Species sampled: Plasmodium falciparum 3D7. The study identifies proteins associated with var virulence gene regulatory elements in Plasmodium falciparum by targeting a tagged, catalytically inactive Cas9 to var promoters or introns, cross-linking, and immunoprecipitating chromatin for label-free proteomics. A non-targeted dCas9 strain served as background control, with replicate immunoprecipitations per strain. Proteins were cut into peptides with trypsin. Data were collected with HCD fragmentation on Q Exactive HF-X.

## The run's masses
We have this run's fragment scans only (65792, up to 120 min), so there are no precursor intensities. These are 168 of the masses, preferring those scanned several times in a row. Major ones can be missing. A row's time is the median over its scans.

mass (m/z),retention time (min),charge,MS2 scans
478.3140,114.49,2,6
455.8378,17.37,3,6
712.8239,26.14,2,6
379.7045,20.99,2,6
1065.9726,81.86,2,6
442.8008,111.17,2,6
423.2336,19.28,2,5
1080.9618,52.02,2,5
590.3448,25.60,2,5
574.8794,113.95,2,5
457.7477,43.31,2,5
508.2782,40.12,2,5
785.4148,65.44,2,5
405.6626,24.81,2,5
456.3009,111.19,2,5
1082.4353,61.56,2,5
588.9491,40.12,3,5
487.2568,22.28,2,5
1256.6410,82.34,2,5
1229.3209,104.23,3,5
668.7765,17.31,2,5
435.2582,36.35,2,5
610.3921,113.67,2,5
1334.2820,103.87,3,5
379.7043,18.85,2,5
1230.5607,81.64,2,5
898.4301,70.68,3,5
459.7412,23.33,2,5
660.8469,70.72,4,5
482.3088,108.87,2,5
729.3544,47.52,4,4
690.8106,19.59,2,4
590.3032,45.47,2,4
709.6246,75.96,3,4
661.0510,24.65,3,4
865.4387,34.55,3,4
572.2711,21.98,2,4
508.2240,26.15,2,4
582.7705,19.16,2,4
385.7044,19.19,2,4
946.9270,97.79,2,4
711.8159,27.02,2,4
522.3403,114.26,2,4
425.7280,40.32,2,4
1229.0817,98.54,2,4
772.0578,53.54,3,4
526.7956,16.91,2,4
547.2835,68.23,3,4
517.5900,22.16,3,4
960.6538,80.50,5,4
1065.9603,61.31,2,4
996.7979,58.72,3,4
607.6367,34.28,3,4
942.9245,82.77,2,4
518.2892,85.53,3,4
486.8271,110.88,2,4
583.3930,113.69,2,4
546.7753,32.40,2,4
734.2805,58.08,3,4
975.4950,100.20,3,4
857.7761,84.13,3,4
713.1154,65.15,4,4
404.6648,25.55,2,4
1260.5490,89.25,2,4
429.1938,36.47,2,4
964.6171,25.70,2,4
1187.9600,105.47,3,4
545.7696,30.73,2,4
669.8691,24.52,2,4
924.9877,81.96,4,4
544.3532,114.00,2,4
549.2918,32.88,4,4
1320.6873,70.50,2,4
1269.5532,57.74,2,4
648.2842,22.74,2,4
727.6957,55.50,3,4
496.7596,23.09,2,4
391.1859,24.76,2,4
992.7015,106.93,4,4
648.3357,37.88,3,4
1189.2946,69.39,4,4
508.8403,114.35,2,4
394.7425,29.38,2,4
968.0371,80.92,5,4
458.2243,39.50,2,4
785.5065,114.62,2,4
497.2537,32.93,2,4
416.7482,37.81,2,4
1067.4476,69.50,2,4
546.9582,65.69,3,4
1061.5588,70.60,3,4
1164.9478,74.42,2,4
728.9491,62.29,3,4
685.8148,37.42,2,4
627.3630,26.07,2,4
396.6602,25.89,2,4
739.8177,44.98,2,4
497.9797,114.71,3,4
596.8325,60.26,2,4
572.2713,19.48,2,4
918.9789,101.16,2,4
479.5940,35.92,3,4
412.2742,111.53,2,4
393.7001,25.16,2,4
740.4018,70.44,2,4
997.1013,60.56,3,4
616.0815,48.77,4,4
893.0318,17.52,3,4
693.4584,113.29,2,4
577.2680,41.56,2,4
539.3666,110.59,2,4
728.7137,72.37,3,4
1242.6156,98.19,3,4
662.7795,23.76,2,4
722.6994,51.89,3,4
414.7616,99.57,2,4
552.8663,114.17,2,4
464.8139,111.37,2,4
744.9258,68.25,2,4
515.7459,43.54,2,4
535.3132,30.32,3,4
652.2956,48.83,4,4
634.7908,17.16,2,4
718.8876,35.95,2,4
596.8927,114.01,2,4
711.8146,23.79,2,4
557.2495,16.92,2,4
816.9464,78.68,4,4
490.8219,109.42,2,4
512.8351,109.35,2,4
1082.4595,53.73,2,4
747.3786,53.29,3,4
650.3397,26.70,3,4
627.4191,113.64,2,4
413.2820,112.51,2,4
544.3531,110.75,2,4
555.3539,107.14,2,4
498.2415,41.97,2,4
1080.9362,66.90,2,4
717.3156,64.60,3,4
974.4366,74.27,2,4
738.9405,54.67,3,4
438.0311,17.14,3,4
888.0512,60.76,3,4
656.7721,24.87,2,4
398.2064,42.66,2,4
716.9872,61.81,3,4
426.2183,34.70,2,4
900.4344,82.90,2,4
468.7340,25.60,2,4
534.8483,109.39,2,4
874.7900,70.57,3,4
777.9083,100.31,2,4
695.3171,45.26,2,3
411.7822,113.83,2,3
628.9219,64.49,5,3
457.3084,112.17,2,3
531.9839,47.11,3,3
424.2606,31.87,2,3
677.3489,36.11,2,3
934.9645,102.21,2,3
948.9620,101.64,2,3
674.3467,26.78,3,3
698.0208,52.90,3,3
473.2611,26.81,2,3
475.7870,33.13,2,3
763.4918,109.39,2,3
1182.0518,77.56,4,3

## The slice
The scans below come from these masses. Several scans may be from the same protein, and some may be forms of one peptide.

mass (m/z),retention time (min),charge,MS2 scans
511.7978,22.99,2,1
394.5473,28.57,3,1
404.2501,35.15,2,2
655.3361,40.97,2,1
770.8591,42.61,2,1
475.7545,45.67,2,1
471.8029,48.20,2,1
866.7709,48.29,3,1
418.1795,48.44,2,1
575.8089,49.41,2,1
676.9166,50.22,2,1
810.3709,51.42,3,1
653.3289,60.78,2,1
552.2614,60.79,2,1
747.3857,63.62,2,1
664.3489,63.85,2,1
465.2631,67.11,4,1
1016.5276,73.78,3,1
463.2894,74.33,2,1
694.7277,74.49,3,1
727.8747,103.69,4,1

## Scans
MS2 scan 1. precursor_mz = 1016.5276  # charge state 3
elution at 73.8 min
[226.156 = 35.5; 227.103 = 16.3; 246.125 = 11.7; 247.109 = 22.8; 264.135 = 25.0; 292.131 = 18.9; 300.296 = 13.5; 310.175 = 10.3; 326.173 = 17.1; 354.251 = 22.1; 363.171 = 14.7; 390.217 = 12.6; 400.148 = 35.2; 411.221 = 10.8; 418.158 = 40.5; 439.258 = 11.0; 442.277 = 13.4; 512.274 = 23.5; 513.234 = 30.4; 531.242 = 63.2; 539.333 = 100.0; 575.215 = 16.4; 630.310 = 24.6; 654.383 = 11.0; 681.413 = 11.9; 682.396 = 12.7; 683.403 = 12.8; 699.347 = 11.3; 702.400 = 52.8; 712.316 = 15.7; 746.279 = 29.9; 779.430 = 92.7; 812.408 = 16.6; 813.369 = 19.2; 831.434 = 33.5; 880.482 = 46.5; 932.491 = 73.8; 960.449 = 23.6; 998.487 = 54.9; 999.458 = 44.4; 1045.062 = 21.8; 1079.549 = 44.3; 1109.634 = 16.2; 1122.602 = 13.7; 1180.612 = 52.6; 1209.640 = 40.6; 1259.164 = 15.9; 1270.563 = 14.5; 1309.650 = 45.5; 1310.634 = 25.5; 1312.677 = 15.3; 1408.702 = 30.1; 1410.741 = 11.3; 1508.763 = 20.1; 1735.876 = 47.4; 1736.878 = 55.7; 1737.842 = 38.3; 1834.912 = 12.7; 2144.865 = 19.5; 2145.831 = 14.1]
Match: SGDSALVSLEPKKPMVVETFTEYPPLGR
Certainty: confident
From: Elongation factor 1-alpha (PF3D7_1357000, Q8I0P6)
Peak identities: {"539.333": "y5", "932.491": "y8", "531.242": "b6", "1736.878": "y15+i", "702.400": "y6", "1180.612": "y10", "1735.876": "y15", "1309.650": "y11", "1079.549": "y9", "1209.640": "y21(2+)", "418.158": "b5", "226.156": "internal PK", "400.148": "b5-18", "831.434": "y7", "513.234": "b6-18", "1408.702": "y12", "630.310": "b7", "354.251": "internal PKK", "1045.062": "y18(2+)", "812.408": "b9-18", "227.103": "internal EP", "1259.164": "y22(2+)", "442.277": "y4", "681.413": "internal PKKPMV"}

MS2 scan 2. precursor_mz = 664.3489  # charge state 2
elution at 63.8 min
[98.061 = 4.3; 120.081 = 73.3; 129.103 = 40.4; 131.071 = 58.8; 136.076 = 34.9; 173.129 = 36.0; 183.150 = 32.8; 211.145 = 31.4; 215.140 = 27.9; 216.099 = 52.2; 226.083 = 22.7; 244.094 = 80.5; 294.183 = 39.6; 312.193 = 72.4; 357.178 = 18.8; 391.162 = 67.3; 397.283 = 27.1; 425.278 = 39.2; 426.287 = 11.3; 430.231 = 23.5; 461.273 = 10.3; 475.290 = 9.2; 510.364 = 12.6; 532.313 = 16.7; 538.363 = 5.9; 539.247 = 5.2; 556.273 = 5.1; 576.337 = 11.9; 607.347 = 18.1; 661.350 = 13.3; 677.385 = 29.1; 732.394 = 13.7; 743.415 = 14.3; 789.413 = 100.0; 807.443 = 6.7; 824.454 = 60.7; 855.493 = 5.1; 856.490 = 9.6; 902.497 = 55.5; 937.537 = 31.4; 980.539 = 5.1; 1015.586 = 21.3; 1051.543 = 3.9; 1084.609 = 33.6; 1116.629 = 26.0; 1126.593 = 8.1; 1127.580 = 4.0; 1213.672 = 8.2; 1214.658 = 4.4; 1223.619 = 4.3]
Match: NEFLFTTNTLK
Certainty: confident
From: DNA mismatch repair protein MSH2, putative (PF3D7_1427500, Q8ILI9)
Peak identities: {"244.094": "b2", "120.081": "imm F", "391.162": "b3", "824.454": "y7", "216.099": "a2", "129.103": "y1-18", "1084.609": "y9", "937.537": "y8", "677.385": "y6", "430.231": "internal TNTL", "226.083": "b2-18", "576.337": "y5", "475.290": "y4"}

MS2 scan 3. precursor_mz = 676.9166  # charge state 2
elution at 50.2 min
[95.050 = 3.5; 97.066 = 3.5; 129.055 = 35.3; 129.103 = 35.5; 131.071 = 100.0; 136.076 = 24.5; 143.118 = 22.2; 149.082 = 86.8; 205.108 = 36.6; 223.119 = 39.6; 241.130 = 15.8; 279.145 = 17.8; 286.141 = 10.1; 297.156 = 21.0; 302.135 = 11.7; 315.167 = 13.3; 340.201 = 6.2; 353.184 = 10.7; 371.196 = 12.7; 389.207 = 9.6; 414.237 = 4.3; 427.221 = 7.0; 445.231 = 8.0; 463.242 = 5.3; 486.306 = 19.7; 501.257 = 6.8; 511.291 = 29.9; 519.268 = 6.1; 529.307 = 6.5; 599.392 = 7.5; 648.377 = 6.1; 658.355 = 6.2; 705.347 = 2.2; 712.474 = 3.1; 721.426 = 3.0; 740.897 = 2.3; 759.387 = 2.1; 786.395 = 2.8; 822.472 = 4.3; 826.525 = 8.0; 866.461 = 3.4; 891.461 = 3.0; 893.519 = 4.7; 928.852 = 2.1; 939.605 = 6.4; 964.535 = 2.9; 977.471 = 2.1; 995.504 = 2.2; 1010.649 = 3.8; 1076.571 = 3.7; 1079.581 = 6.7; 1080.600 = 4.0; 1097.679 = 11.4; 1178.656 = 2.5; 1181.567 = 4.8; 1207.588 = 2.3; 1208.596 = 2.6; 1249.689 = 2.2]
Match: AAISALNILPNKK
Certainty: probable
From: DNA mismatch repair protein MSH2, putative (PF3D7_1427500, Q8ILI9)
Peak identities: {"129.103": "y1-18", "486.306": "y4", "1097.679": "y10", "826.525": "y7", "599.392": "y5", "939.605": "y8", "414.237": "b5", "1010.649": "y9", "712.474": "y6"}

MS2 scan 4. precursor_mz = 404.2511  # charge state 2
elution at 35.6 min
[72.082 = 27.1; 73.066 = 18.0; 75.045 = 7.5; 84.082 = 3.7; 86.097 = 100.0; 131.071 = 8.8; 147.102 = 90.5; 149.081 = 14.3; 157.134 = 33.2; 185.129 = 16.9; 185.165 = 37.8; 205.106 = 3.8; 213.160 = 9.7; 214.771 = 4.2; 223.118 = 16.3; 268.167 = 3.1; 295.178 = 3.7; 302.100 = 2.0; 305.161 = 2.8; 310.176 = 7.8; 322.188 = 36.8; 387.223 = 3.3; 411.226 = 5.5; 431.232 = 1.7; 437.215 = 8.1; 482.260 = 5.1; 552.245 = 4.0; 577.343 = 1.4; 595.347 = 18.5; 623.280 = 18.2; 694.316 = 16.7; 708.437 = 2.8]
Match: VILATYK
Certainty: confident
From: cAMP-dependent protein kinase catalytic subunit (PF3D7_0934800, Q7K6A0)
Peak identities: {"86.097": "imm L/I", "185.165": "a2", "72.082": "imm V", "595.347": "y5", "213.160": "b2", "310.176": "y2", "411.226": "y3", "482.260": "y4", "84.082": "imm K-17", "708.437": "y6", "577.343": "y5-18"}
Likely also present: LAADDFR (2+), giving b2 185.129, y2 322.188, y3 437.215, y4 552.245, y5 623.280, y6 694.316

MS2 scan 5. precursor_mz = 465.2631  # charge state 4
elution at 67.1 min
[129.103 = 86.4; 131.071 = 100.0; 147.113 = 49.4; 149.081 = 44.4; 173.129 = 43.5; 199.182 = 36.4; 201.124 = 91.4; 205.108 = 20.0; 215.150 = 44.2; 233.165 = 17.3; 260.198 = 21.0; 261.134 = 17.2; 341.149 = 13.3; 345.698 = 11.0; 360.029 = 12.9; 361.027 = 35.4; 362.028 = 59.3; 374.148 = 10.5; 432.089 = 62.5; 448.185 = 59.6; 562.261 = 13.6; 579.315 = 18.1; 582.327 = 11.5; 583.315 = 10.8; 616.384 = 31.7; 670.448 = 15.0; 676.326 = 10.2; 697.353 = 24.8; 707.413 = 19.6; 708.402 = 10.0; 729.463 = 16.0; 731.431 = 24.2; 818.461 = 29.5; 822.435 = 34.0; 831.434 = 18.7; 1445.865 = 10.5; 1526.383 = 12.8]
Match: DLKPENLLLDKDGFIK
Certainty: probable
From: cAMP-dependent protein kinase catalytic subunit (PF3D7_0934800, Q7K6A0)
Peak identities: {"201.124": "a2", "129.103": "y1-18", "147.113": "y1", "822.435": "y7", "697.353": "b6", "260.198": "y2", "707.413": "y6", "579.315": "y5", "341.149": "internal PEN", "345.698": "y6-17(2+)", "583.315": "b5"}

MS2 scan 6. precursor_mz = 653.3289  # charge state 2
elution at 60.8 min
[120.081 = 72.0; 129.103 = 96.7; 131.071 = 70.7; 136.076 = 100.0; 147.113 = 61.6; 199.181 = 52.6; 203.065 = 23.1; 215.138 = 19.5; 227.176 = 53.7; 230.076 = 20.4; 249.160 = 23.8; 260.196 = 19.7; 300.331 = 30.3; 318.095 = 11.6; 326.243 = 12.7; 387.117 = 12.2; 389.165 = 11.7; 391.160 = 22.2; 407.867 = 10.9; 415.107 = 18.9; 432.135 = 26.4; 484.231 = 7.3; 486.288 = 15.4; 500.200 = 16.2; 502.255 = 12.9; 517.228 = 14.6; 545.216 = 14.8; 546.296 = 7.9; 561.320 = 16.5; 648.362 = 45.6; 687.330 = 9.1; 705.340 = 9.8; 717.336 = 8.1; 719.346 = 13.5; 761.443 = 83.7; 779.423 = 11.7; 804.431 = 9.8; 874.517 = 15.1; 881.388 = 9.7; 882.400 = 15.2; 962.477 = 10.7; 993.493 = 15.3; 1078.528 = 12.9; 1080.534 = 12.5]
Match: SDDNILSSDVLK
Certainty: confident
From: Pre-mRNA-splicing factor PRP46, putative (PF3D7_0302000, O97334)
Peak identities: {"129.103": "y1-18", "761.443": "y7", "147.113": "y1", "648.362": "y6", "432.135": "b4", "203.065": "b2", "260.196": "y2", "415.107": "b4-17", "561.320": "y5", "874.517": "y8", "545.216": "b5", "389.165": "internal SSDV", "318.095": "b3"}

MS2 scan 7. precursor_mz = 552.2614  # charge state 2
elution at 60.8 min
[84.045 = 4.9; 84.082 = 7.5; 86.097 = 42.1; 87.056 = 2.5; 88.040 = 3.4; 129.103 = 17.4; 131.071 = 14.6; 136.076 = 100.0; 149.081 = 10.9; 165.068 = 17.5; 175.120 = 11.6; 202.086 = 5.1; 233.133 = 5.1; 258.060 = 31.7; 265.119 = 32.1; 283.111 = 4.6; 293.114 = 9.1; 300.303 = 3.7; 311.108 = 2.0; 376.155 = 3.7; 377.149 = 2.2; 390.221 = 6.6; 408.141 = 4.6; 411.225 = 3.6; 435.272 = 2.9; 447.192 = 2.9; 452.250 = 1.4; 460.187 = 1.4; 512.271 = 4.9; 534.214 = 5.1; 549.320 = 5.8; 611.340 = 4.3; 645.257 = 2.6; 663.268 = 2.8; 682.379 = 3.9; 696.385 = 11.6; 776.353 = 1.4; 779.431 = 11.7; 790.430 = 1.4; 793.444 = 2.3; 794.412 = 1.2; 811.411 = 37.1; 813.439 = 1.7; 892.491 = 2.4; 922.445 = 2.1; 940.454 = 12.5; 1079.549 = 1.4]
Match: YEDFNFIR
Certainty: confident
From: cAMP-dependent protein kinase catalytic subunit (PF3D7_0934800, Q7K6A0)
Peak identities: {"136.076": "imm Y", "86.097": "imm L/I", "811.411": "y6", "265.119": "a2", "940.454": "y7", "175.120": "y1", "696.385": "y5", "293.114": "b2", "549.320": "y4", "84.045": "imm E-18", "408.141": "b3", "88.040": "imm D", "435.272": "y3", "87.056": "imm N", "377.149": "internal DFN", "922.445": "y7-18"}

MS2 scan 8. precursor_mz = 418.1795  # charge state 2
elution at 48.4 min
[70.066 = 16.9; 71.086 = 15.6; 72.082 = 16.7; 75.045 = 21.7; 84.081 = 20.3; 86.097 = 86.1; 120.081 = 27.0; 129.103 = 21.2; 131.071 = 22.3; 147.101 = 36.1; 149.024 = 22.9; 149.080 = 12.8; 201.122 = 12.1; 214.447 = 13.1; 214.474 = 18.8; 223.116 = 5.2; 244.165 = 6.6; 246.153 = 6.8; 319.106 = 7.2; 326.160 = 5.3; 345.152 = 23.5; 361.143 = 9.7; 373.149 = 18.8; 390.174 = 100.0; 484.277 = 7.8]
Match: not identified

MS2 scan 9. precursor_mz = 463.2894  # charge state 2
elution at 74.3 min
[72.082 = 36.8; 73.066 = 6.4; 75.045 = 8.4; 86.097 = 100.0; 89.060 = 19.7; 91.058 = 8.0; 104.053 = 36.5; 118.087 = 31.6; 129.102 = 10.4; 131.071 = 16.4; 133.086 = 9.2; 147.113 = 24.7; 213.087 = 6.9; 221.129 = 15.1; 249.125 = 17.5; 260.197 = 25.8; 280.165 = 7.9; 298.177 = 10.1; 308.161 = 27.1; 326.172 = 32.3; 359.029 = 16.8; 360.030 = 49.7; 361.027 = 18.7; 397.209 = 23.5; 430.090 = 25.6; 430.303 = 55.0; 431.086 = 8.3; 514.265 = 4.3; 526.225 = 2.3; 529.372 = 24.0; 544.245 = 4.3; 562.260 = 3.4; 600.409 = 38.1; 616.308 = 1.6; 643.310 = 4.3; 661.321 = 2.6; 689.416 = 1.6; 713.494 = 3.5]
Match: (-17.03)-QTIAVGIIK
Certainty: confident
From: Elongation factor 1-alpha (PF3D7_1357000, Q8I0P6)
Peak identities: {"86.097": "imm L/I", "430.303": "y4", "600.409": "y6", "72.082": "imm V", "326.172": "b3", "308.161": "b3-18", "260.197": "y2", "147.113": "y1", "529.372": "y5", "397.209": "b4", "129.102": "y1-18", "298.177": "a3", "213.087": "b2", "713.494": "y7"}

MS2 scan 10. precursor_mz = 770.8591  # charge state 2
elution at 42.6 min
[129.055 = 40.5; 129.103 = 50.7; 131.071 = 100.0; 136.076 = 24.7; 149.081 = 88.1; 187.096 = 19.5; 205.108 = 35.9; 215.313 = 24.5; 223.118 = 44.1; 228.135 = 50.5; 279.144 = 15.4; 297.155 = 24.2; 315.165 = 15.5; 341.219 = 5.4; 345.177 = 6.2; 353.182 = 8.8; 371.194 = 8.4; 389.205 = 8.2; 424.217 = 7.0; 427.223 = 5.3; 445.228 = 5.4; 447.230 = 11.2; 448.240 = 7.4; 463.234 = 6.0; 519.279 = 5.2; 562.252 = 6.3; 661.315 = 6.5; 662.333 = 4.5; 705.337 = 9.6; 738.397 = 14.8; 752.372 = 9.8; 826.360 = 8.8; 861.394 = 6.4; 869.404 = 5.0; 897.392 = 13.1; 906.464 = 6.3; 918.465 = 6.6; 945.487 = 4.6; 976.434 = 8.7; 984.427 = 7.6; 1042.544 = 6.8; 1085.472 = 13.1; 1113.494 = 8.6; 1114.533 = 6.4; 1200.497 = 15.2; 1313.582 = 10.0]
Match: LNIDTSASADENYK
Certainty: confident
From: DNA mismatch repair protein MSH2, putative (PF3D7_1427500, Q8ILI9)
Peak identities: {"129.103": "y1-18", "228.135": "b2", "136.076": "imm Y", "1200.497": "y11", "897.392": "y8", "1085.472": "y10", "1313.582": "y12", "826.360": "y7", "984.427": "y9", "424.217": "y3", "341.219": "b3"}

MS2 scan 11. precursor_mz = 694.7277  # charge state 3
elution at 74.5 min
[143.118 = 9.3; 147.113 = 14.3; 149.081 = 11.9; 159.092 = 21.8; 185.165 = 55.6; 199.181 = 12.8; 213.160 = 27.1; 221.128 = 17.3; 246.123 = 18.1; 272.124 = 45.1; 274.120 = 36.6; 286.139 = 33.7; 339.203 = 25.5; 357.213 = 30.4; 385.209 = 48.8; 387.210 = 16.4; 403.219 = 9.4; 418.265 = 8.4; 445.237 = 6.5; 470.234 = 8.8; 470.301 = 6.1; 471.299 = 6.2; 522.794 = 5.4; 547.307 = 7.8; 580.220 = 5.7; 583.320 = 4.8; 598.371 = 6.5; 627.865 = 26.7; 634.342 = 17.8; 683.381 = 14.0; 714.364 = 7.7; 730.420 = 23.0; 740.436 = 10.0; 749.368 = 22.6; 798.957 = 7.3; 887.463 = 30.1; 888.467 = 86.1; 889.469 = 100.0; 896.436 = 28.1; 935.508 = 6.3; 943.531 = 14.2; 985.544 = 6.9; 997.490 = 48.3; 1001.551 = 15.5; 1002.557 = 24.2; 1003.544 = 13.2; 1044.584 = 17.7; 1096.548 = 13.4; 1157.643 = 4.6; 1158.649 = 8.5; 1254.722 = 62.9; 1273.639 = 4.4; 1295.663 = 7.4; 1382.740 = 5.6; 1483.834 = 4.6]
Match: LVSWLTQPLTNVAEINKR
Certainty: probable
From: DNA mismatch repair protein MSH2, putative (PF3D7_1427500, Q8ILI9)
Peak identities: {"1254.722": "y11", "185.165": "a2", "213.160": "b2", "627.865": "y11(2+)", "339.203": "internal QPL", "730.420": "y6", "159.092": "imm W", "1044.584": "y9", "943.531": "y8", "683.381": "y12-17(2+)", "798.957": "y14(2+)", "935.508": "y16(2+)", "522.794": "y9(2+)", "1483.834": "y13", "1157.643": "y10"}

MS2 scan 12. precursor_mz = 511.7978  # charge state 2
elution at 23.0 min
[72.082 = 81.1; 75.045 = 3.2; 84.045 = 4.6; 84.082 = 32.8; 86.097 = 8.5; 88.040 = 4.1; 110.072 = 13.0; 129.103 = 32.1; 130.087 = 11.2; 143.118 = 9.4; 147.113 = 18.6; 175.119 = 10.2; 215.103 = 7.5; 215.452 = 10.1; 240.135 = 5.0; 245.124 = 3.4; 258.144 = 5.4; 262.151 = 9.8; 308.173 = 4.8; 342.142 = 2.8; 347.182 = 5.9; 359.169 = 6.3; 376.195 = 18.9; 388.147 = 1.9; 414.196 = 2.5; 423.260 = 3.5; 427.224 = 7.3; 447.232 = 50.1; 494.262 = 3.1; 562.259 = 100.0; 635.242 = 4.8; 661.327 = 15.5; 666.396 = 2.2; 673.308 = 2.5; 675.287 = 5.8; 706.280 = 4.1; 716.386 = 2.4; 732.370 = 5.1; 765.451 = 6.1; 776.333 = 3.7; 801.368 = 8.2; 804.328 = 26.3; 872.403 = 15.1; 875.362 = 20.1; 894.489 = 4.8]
Match: KEVKDYLK
Certainty: probable
From: Elongation factor 1-alpha (PF3D7_1357000, Q8I0P6)
Peak identities: {"72.082": "imm V", "84.082": "imm K-17", "129.103": "y1-18", "147.113": "y1", "130.087": "y1-17", "86.097": "imm L/I", "765.451": "y6", "258.144": "b2", "240.135": "b2-18", "894.489": "y7", "84.045": "imm E-18", "88.040": "imm D", "423.260": "y3"}

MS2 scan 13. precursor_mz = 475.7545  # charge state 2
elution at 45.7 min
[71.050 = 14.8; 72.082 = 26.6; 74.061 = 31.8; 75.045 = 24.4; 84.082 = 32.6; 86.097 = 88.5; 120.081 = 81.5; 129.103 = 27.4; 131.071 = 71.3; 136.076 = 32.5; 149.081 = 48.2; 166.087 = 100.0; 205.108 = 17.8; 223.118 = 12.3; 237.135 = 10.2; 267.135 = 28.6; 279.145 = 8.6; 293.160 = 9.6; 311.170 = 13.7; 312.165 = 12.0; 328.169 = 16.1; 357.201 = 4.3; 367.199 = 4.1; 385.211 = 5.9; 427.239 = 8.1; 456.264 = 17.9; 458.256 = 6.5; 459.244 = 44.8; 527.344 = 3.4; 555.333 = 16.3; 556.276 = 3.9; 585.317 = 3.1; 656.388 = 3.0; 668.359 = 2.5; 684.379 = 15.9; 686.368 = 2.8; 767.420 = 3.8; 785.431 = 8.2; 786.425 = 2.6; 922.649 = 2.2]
Match: KPMVVETF
Certainty: confident
From: Elongation factor 1-alpha (PF3D7_1357000, Q8I0P6)
Peak identities: {"166.087": "y1", "120.081": "imm F", "84.082": "imm K-17", "74.061": "imm T", "267.135": "y2", "72.082": "imm V", "456.264": "b4", "555.333": "b5", "328.169": "internal PMV", "684.379": "b6", "785.431": "b7", "427.239": "internal PMVV", "357.201": "b3", "767.420": "b7-18"}

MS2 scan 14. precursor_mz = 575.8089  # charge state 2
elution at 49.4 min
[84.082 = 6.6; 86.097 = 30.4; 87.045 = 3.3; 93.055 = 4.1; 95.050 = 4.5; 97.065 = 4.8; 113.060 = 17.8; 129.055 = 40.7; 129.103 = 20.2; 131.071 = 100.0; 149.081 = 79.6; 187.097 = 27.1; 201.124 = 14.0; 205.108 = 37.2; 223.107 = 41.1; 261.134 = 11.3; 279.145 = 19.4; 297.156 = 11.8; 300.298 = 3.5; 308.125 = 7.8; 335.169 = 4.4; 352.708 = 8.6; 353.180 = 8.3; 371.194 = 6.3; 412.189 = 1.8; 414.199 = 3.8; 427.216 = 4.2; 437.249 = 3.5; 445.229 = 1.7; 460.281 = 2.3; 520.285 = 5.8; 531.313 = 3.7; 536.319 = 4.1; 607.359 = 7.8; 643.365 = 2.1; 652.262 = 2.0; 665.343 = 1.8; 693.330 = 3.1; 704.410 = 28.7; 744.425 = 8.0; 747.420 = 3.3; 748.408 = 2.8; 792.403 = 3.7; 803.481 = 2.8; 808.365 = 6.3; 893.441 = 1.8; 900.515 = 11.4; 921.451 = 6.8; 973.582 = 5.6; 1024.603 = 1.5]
Match: SYGVNVAEIAK
Certainty: confident
From: DNA mismatch repair protein MSH2, putative (PF3D7_1427500, Q8ILI9)
Peak identities: {"223.107": "a2", "86.097": "imm L/I", "129.103": "y1-18", "201.124": "y2-17", "900.515": "y9", "744.425": "y7", "308.125": "b3", "84.082": "imm K-17", "531.313": "y5", "460.281": "y4"}

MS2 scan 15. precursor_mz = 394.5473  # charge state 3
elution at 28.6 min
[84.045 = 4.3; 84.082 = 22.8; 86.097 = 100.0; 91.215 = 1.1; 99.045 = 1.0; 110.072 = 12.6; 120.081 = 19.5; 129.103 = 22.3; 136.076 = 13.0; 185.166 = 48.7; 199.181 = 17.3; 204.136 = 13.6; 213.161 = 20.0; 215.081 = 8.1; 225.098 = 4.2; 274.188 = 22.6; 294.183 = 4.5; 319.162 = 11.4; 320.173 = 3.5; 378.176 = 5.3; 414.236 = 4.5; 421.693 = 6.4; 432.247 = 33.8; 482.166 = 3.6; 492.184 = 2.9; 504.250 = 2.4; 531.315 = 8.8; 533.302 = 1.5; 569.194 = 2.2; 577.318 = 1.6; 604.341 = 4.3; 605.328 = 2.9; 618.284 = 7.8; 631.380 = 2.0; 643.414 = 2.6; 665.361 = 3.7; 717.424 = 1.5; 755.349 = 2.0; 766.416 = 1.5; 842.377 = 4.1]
Match: LIISHNDDVR
Certainty: confident
From: DNA mismatch repair protein MSH2, putative (PF3D7_1427500, Q8ILI9)
Peak identities: {"86.097": "imm L/I", "274.188": "y2", "199.181": "a2", "110.072": "imm H", "319.162": "y8(3+)", "618.284": "y5", "421.693": "y7(2+)", "378.176": "y6(2+)", "842.377": "y7", "482.166": "internal HNDD", "755.349": "y6"}

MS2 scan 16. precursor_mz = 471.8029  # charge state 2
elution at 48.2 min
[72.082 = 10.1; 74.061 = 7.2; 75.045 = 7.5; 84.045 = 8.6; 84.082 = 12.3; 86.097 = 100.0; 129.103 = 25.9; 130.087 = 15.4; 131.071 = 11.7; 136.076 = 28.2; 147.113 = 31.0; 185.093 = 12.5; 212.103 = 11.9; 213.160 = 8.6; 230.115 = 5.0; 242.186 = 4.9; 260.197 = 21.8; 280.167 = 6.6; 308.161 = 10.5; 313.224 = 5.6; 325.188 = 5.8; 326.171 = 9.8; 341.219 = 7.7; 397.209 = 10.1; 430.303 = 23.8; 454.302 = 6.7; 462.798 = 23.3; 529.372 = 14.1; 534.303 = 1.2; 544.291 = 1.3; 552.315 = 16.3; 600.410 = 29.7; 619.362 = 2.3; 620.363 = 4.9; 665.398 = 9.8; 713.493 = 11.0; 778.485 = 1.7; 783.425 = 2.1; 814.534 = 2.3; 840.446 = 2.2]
Relative to scan 9, the neutral mass is about 17.03 Da heavier. Shared peaks include that scan's y1, y2, y4, y5, y6 and y7. Shifted by that mass: that scan's b2 to 230.115.
Match: QTIAVGIIK
Certainty: confident
From: Elongation factor 1-alpha (PF3D7_1357000, Q8I0P6)
Peak identities: {"86.097": "imm L/I", "147.113": "y1", "600.410": "y6", "129.103": "y1-18", "430.303": "y4", "462.798": "precursor-18(2+)", "260.197": "y2", "552.315": "b6-18", "130.087": "y1-17", "529.372": "y5", "84.082": "imm K-17", "212.103": "b2-18", "713.493": "y7", "72.082": "imm V", "397.209": "b4-17", "326.171": "b3-17", "665.398": "b7-18", "84.045": "imm Q-17", "341.219": "internal IAVG", "74.061": "imm T", "325.188": "b3-18", "230.115": "b2", "242.186": "y2-18", "814.534": "y8", "778.485": "b8-18"}

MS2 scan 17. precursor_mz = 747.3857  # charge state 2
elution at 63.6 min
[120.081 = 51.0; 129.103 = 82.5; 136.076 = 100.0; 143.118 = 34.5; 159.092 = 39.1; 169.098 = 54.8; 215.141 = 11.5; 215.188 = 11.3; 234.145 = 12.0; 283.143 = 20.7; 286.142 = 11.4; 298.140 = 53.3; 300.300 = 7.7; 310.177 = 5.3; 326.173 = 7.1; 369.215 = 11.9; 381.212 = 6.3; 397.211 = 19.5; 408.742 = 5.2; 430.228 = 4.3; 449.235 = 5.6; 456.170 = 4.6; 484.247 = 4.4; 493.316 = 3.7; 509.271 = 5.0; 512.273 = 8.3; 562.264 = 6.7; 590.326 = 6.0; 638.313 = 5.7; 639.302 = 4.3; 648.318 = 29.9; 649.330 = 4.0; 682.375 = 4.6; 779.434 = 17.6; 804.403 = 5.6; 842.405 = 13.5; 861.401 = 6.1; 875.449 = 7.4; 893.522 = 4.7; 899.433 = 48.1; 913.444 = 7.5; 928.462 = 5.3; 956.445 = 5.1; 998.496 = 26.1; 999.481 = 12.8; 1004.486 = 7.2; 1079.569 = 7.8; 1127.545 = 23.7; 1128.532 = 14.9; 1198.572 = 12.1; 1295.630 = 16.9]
Match: VVPAEVGGFEGAFSK
Certainty: confident
From: Elongation factor 1-alpha (PF3D7_1357000, Q8I0P6)
Peak identities: {"129.103": "y1-18", "298.140": "internal PAE", "120.081": "imm F", "899.433": "y9", "648.318": "y13(2+)", "998.496": "y10", "1127.545": "y11", "397.211": "internal VPAE", "1295.630": "y13", "842.405": "y8", "1198.572": "y12", "234.145": "y2", "286.142": "internal EVG", "381.212": "y3", "638.313": "y6", "509.271": "y5", "639.302": "y13-18(2+)"}

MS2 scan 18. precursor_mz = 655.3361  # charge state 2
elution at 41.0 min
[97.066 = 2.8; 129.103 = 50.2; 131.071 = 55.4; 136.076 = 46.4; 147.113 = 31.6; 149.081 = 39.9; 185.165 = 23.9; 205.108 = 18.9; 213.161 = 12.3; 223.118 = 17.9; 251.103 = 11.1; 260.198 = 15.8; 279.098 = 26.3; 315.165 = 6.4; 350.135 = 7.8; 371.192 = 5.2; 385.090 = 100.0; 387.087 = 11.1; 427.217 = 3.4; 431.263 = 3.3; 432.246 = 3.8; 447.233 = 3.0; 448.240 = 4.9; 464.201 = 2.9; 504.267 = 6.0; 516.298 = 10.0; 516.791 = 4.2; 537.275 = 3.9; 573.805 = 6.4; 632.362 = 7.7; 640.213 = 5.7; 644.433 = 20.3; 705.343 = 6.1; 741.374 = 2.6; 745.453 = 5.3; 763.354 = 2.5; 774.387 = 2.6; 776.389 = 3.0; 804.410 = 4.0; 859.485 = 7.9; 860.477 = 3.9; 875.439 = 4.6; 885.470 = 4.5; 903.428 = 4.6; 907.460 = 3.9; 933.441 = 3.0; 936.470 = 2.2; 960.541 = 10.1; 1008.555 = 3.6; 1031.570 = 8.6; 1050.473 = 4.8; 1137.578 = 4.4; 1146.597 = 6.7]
Match: YDATNLKDELK
Certainty: confident
From: DNA mismatch repair protein MSH2, putative (PF3D7_1427500, Q8ILI9)
Peak identities: {"129.103": "y1-18", "136.076": "imm Y", "147.113": "y1", "279.098": "b2", "260.198": "y2", "251.103": "a2", "960.541": "y8", "516.298": "y9(2+)", "1031.570": "y9", "859.485": "y7", "350.135": "b3", "632.362": "y5", "1146.597": "y10", "573.805": "y10(2+)", "504.267": "y4", "745.453": "y6", "1050.473": "b9", "903.428": "b8-18"}

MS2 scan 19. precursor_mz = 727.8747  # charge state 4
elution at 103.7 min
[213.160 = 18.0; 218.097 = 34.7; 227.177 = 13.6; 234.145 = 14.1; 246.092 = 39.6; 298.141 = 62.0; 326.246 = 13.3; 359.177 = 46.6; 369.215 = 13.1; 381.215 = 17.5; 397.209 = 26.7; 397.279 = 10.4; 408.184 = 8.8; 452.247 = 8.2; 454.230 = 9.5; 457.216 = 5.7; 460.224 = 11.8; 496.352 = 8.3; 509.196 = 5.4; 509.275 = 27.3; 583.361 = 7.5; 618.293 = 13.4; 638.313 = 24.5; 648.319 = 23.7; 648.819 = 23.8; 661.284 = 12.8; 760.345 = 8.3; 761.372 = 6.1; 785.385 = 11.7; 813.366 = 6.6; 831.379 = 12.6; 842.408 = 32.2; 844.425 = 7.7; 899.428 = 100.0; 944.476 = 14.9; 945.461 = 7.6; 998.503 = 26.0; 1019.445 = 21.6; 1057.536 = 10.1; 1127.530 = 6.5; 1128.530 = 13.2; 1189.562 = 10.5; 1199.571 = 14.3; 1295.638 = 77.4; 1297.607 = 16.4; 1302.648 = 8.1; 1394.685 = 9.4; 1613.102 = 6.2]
Against scan 17, the neutral mass is about 1414.71 Da heavier. The peaks in common include that scan's y5, y6, y8, y9, y10, y11, y13 and y13(2+).
Match: NMITGTSQADVALLVVPAEVGGFEGAFSK
Certainty: confident
From: Elongation factor 1-alpha (PF3D7_1357000, Q8I0P6)
Peak identities: {"899.428": "y9", "1295.638": "y13", "298.141": "internal PAE", "359.177": "b3", "246.092": "b2", "218.097": "a2", "842.408": "y8", "509.275": "y5", "397.209": "internal VPAE", "998.503": "y10", "638.313": "y6", "648.819": "y13(2+)+i", "648.319": "y13(2+)", "1019.445": "b10", "213.160": "internal LV", "381.215": "y3", "234.145": "y2", "227.177": "internal LL", "618.293": "b6", "326.246": "internal LLV", "460.224": "b4", "785.385": "y7", "1189.562": "b12", "454.230": "internal PAEVG", "1394.685": "y14", "452.247": "y4", "1302.648": "b13", "1127.530": "y11"}

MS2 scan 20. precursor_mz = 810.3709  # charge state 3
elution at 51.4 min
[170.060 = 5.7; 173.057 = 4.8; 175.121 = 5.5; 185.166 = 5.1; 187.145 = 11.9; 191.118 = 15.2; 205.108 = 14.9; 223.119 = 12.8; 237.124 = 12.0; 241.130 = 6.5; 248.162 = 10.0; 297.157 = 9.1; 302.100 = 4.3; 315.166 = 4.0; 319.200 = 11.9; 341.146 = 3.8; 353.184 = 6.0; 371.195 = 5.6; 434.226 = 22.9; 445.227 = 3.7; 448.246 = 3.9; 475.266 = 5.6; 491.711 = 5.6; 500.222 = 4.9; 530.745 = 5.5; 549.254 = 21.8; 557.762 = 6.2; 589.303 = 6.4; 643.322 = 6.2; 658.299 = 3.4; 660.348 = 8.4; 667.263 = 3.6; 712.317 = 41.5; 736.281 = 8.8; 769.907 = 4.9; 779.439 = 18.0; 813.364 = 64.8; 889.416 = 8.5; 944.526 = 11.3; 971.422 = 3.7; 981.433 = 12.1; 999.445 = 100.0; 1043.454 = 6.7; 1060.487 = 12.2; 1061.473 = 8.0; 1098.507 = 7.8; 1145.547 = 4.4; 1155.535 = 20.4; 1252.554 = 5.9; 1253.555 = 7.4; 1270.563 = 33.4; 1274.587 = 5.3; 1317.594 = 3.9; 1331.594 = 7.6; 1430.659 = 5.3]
Match: AFKQNANDNGVDGVWTYDDATK
Certainty: likely
Peak identities: {"999.445": "y8", "813.364": "y7", "712.317": "y6", "1270.563": "y11", "434.226": "y4", "549.254": "y5", "1155.535": "y10", "191.118": "a2", "1060.487": "b10", "981.433": "y8-18", "319.200": "y3", "248.162": "y2", "889.416": "b8", "660.348": "b6", "1098.507": "y9", "1331.594": "b13", "1253.555": "y11-17", "1043.454": "b10-17", "589.303": "b5", "643.322": "b6-17", "1252.554": "y11-18", "491.711": "y8-17(2+)", "475.266": "b4", "371.195": "internal VDGV", "530.745": "b10(2+)", "1274.587": "b12", "1430.659": "b14", "500.222": "y8(2+)", "173.057": "internal DG", "302.100": "internal DDA"}

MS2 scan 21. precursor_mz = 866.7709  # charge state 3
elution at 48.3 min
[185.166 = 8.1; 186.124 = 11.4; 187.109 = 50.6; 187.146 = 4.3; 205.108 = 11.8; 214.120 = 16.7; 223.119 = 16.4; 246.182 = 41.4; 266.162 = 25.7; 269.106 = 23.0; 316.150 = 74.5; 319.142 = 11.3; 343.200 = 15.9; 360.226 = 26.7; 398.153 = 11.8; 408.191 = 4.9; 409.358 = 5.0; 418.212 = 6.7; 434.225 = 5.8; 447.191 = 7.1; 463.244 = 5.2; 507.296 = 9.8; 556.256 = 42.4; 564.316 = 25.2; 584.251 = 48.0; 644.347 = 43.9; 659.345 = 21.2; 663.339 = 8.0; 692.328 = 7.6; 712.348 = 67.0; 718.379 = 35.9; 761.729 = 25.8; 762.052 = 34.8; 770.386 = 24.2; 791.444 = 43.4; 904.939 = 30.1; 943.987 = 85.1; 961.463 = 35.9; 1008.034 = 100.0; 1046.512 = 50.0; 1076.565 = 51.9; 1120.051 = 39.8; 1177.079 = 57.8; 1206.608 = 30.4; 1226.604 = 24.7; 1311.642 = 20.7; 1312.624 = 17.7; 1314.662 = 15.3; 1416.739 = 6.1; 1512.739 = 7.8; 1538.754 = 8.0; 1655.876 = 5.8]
Match: SVEMHKEVLEEARPGDNIGFNVK
Certainty: confident
From: Elongation factor 1-alpha (PF3D7_1357000, Q8I0P6)
Peak identities: {"1008.034": "y18(2+)", "943.987": "y17(2+)", "316.150": "b3", "712.348": "b6", "1177.079": "b21(2+)", "1076.565": "y19(2+)", "187.109": "b2", "1046.512": "b19(2+)", "584.251": "b5", "644.347": "y12(2+)", "791.444": "y7", "556.256": "a5", "246.182": "y2", "1120.051": "b20(2+)", "961.463": "b17(2+)", "1206.608": "y21(2+)", "360.226": "y3", "761.729": "y20(3+)", "266.162": "internal HK", "564.316": "y5", "1226.604": "b22(2+)", "269.106": "internal MH", "1311.642": "b11", "214.120": "internal NV", "343.200": "y3-17", "398.153": "internal EMH", "186.124": "internal NV-28", "319.142": "internal GFN", "507.296": "y4", "1538.754": "b13", "447.191": "b4", "418.212": "internal GFNV", "1416.739": "y13"}

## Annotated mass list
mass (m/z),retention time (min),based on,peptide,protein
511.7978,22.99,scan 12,KEVKDYLK,Elongation factor 1-alpha (Q8I0P6)
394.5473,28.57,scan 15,LIISHNDDVR,"DNA mismatch repair protein MSH2, putative (Q8ILI9)"
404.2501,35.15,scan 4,VILATYK,cAMP-dependent protein kinase catalytic subunit (Q7K6A0)
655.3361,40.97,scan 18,YDATNLKDELK,"DNA mismatch repair protein MSH2, putative (Q8ILI9)"
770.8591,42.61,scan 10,LNIDTSASADENYK,"DNA mismatch repair protein MSH2, putative (Q8ILI9)"
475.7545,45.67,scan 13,KPMVVETF,Elongation factor 1-alpha (Q8I0P6)
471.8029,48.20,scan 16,QTIAVGIIK,Elongation factor 1-alpha (Q8I0P6)
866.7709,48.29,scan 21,SVEMHKEVLEEARPGDNIGFNVK,Elongation factor 1-alpha (Q8I0P6)
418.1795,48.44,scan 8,unassigned,-
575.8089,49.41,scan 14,SYGVNVAEIAK,"DNA mismatch repair protein MSH2, putative (Q8ILI9)"
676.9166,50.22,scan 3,AAISALNILPNKK,"DNA mismatch repair protein MSH2, putative (Q8ILI9)"
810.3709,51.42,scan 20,AFKQNANDNGVDGVWTYDDATK (uncertain),-
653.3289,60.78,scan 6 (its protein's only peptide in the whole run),SDDNILSSDVLK,"Pre-mRNA-splicing factor PRP46, putative (O97334) (rests on one peptide)"
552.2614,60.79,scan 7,YEDFNFIR,cAMP-dependent protein kinase catalytic subunit (Q7K6A0)
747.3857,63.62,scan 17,VVPAEVGGFEGAFSK,Elongation factor 1-alpha (Q8I0P6)
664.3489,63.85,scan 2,NEFLFTTNTLK,"DNA mismatch repair protein MSH2, putative (Q8ILI9)"
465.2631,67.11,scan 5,DLKPENLLLDKDGFIK,cAMP-dependent protein kinase catalytic subunit (Q7K6A0)
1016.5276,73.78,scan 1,SGDSALVSLEPKKPMVVETFTEYPPLGR,Elongation factor 1-alpha (Q8I0P6)
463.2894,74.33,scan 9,(-17.03)-QTIAVGIIK,Elongation factor 1-alpha (Q8I0P6)
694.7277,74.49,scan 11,LVSWLTQPLTNVAEINKR,"DNA mismatch repair protein MSH2, putative (Q8ILI9)"
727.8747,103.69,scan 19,NMITGTSQADVALLVVPAEVGGFEGAFSK,Elongation factor 1-alpha (Q8I0P6)

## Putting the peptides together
- Scans 1, 9, 12, 13, 16, 17, 19 and 21: 7 peptides of Elongation factor 1-alpha (PF3D7_1357000, Q8I0P6). These scans cover residues 101-129, 170-177, 277-299, 382-409 and 417-425 of its 443 residues.
- Scans 2, 3, 10, 11, 14, 15 and 18: 7 peptides of DNA mismatch repair protein MSH2, putative (PF3D7_1427500, Q8ILI9). These scans cover residues 99-119, 169-181, 208-225, 438-448, 718-728 and 757-770 of its 811 residues.
- Scans 4, 5 and 7: 3 peptides of cAMP-dependent protein kinase catalytic subunit (PF3D7_0934800, Q7K6A0). These scans cover residues 31-38, 48-54 and 158-173 of its 342 residues.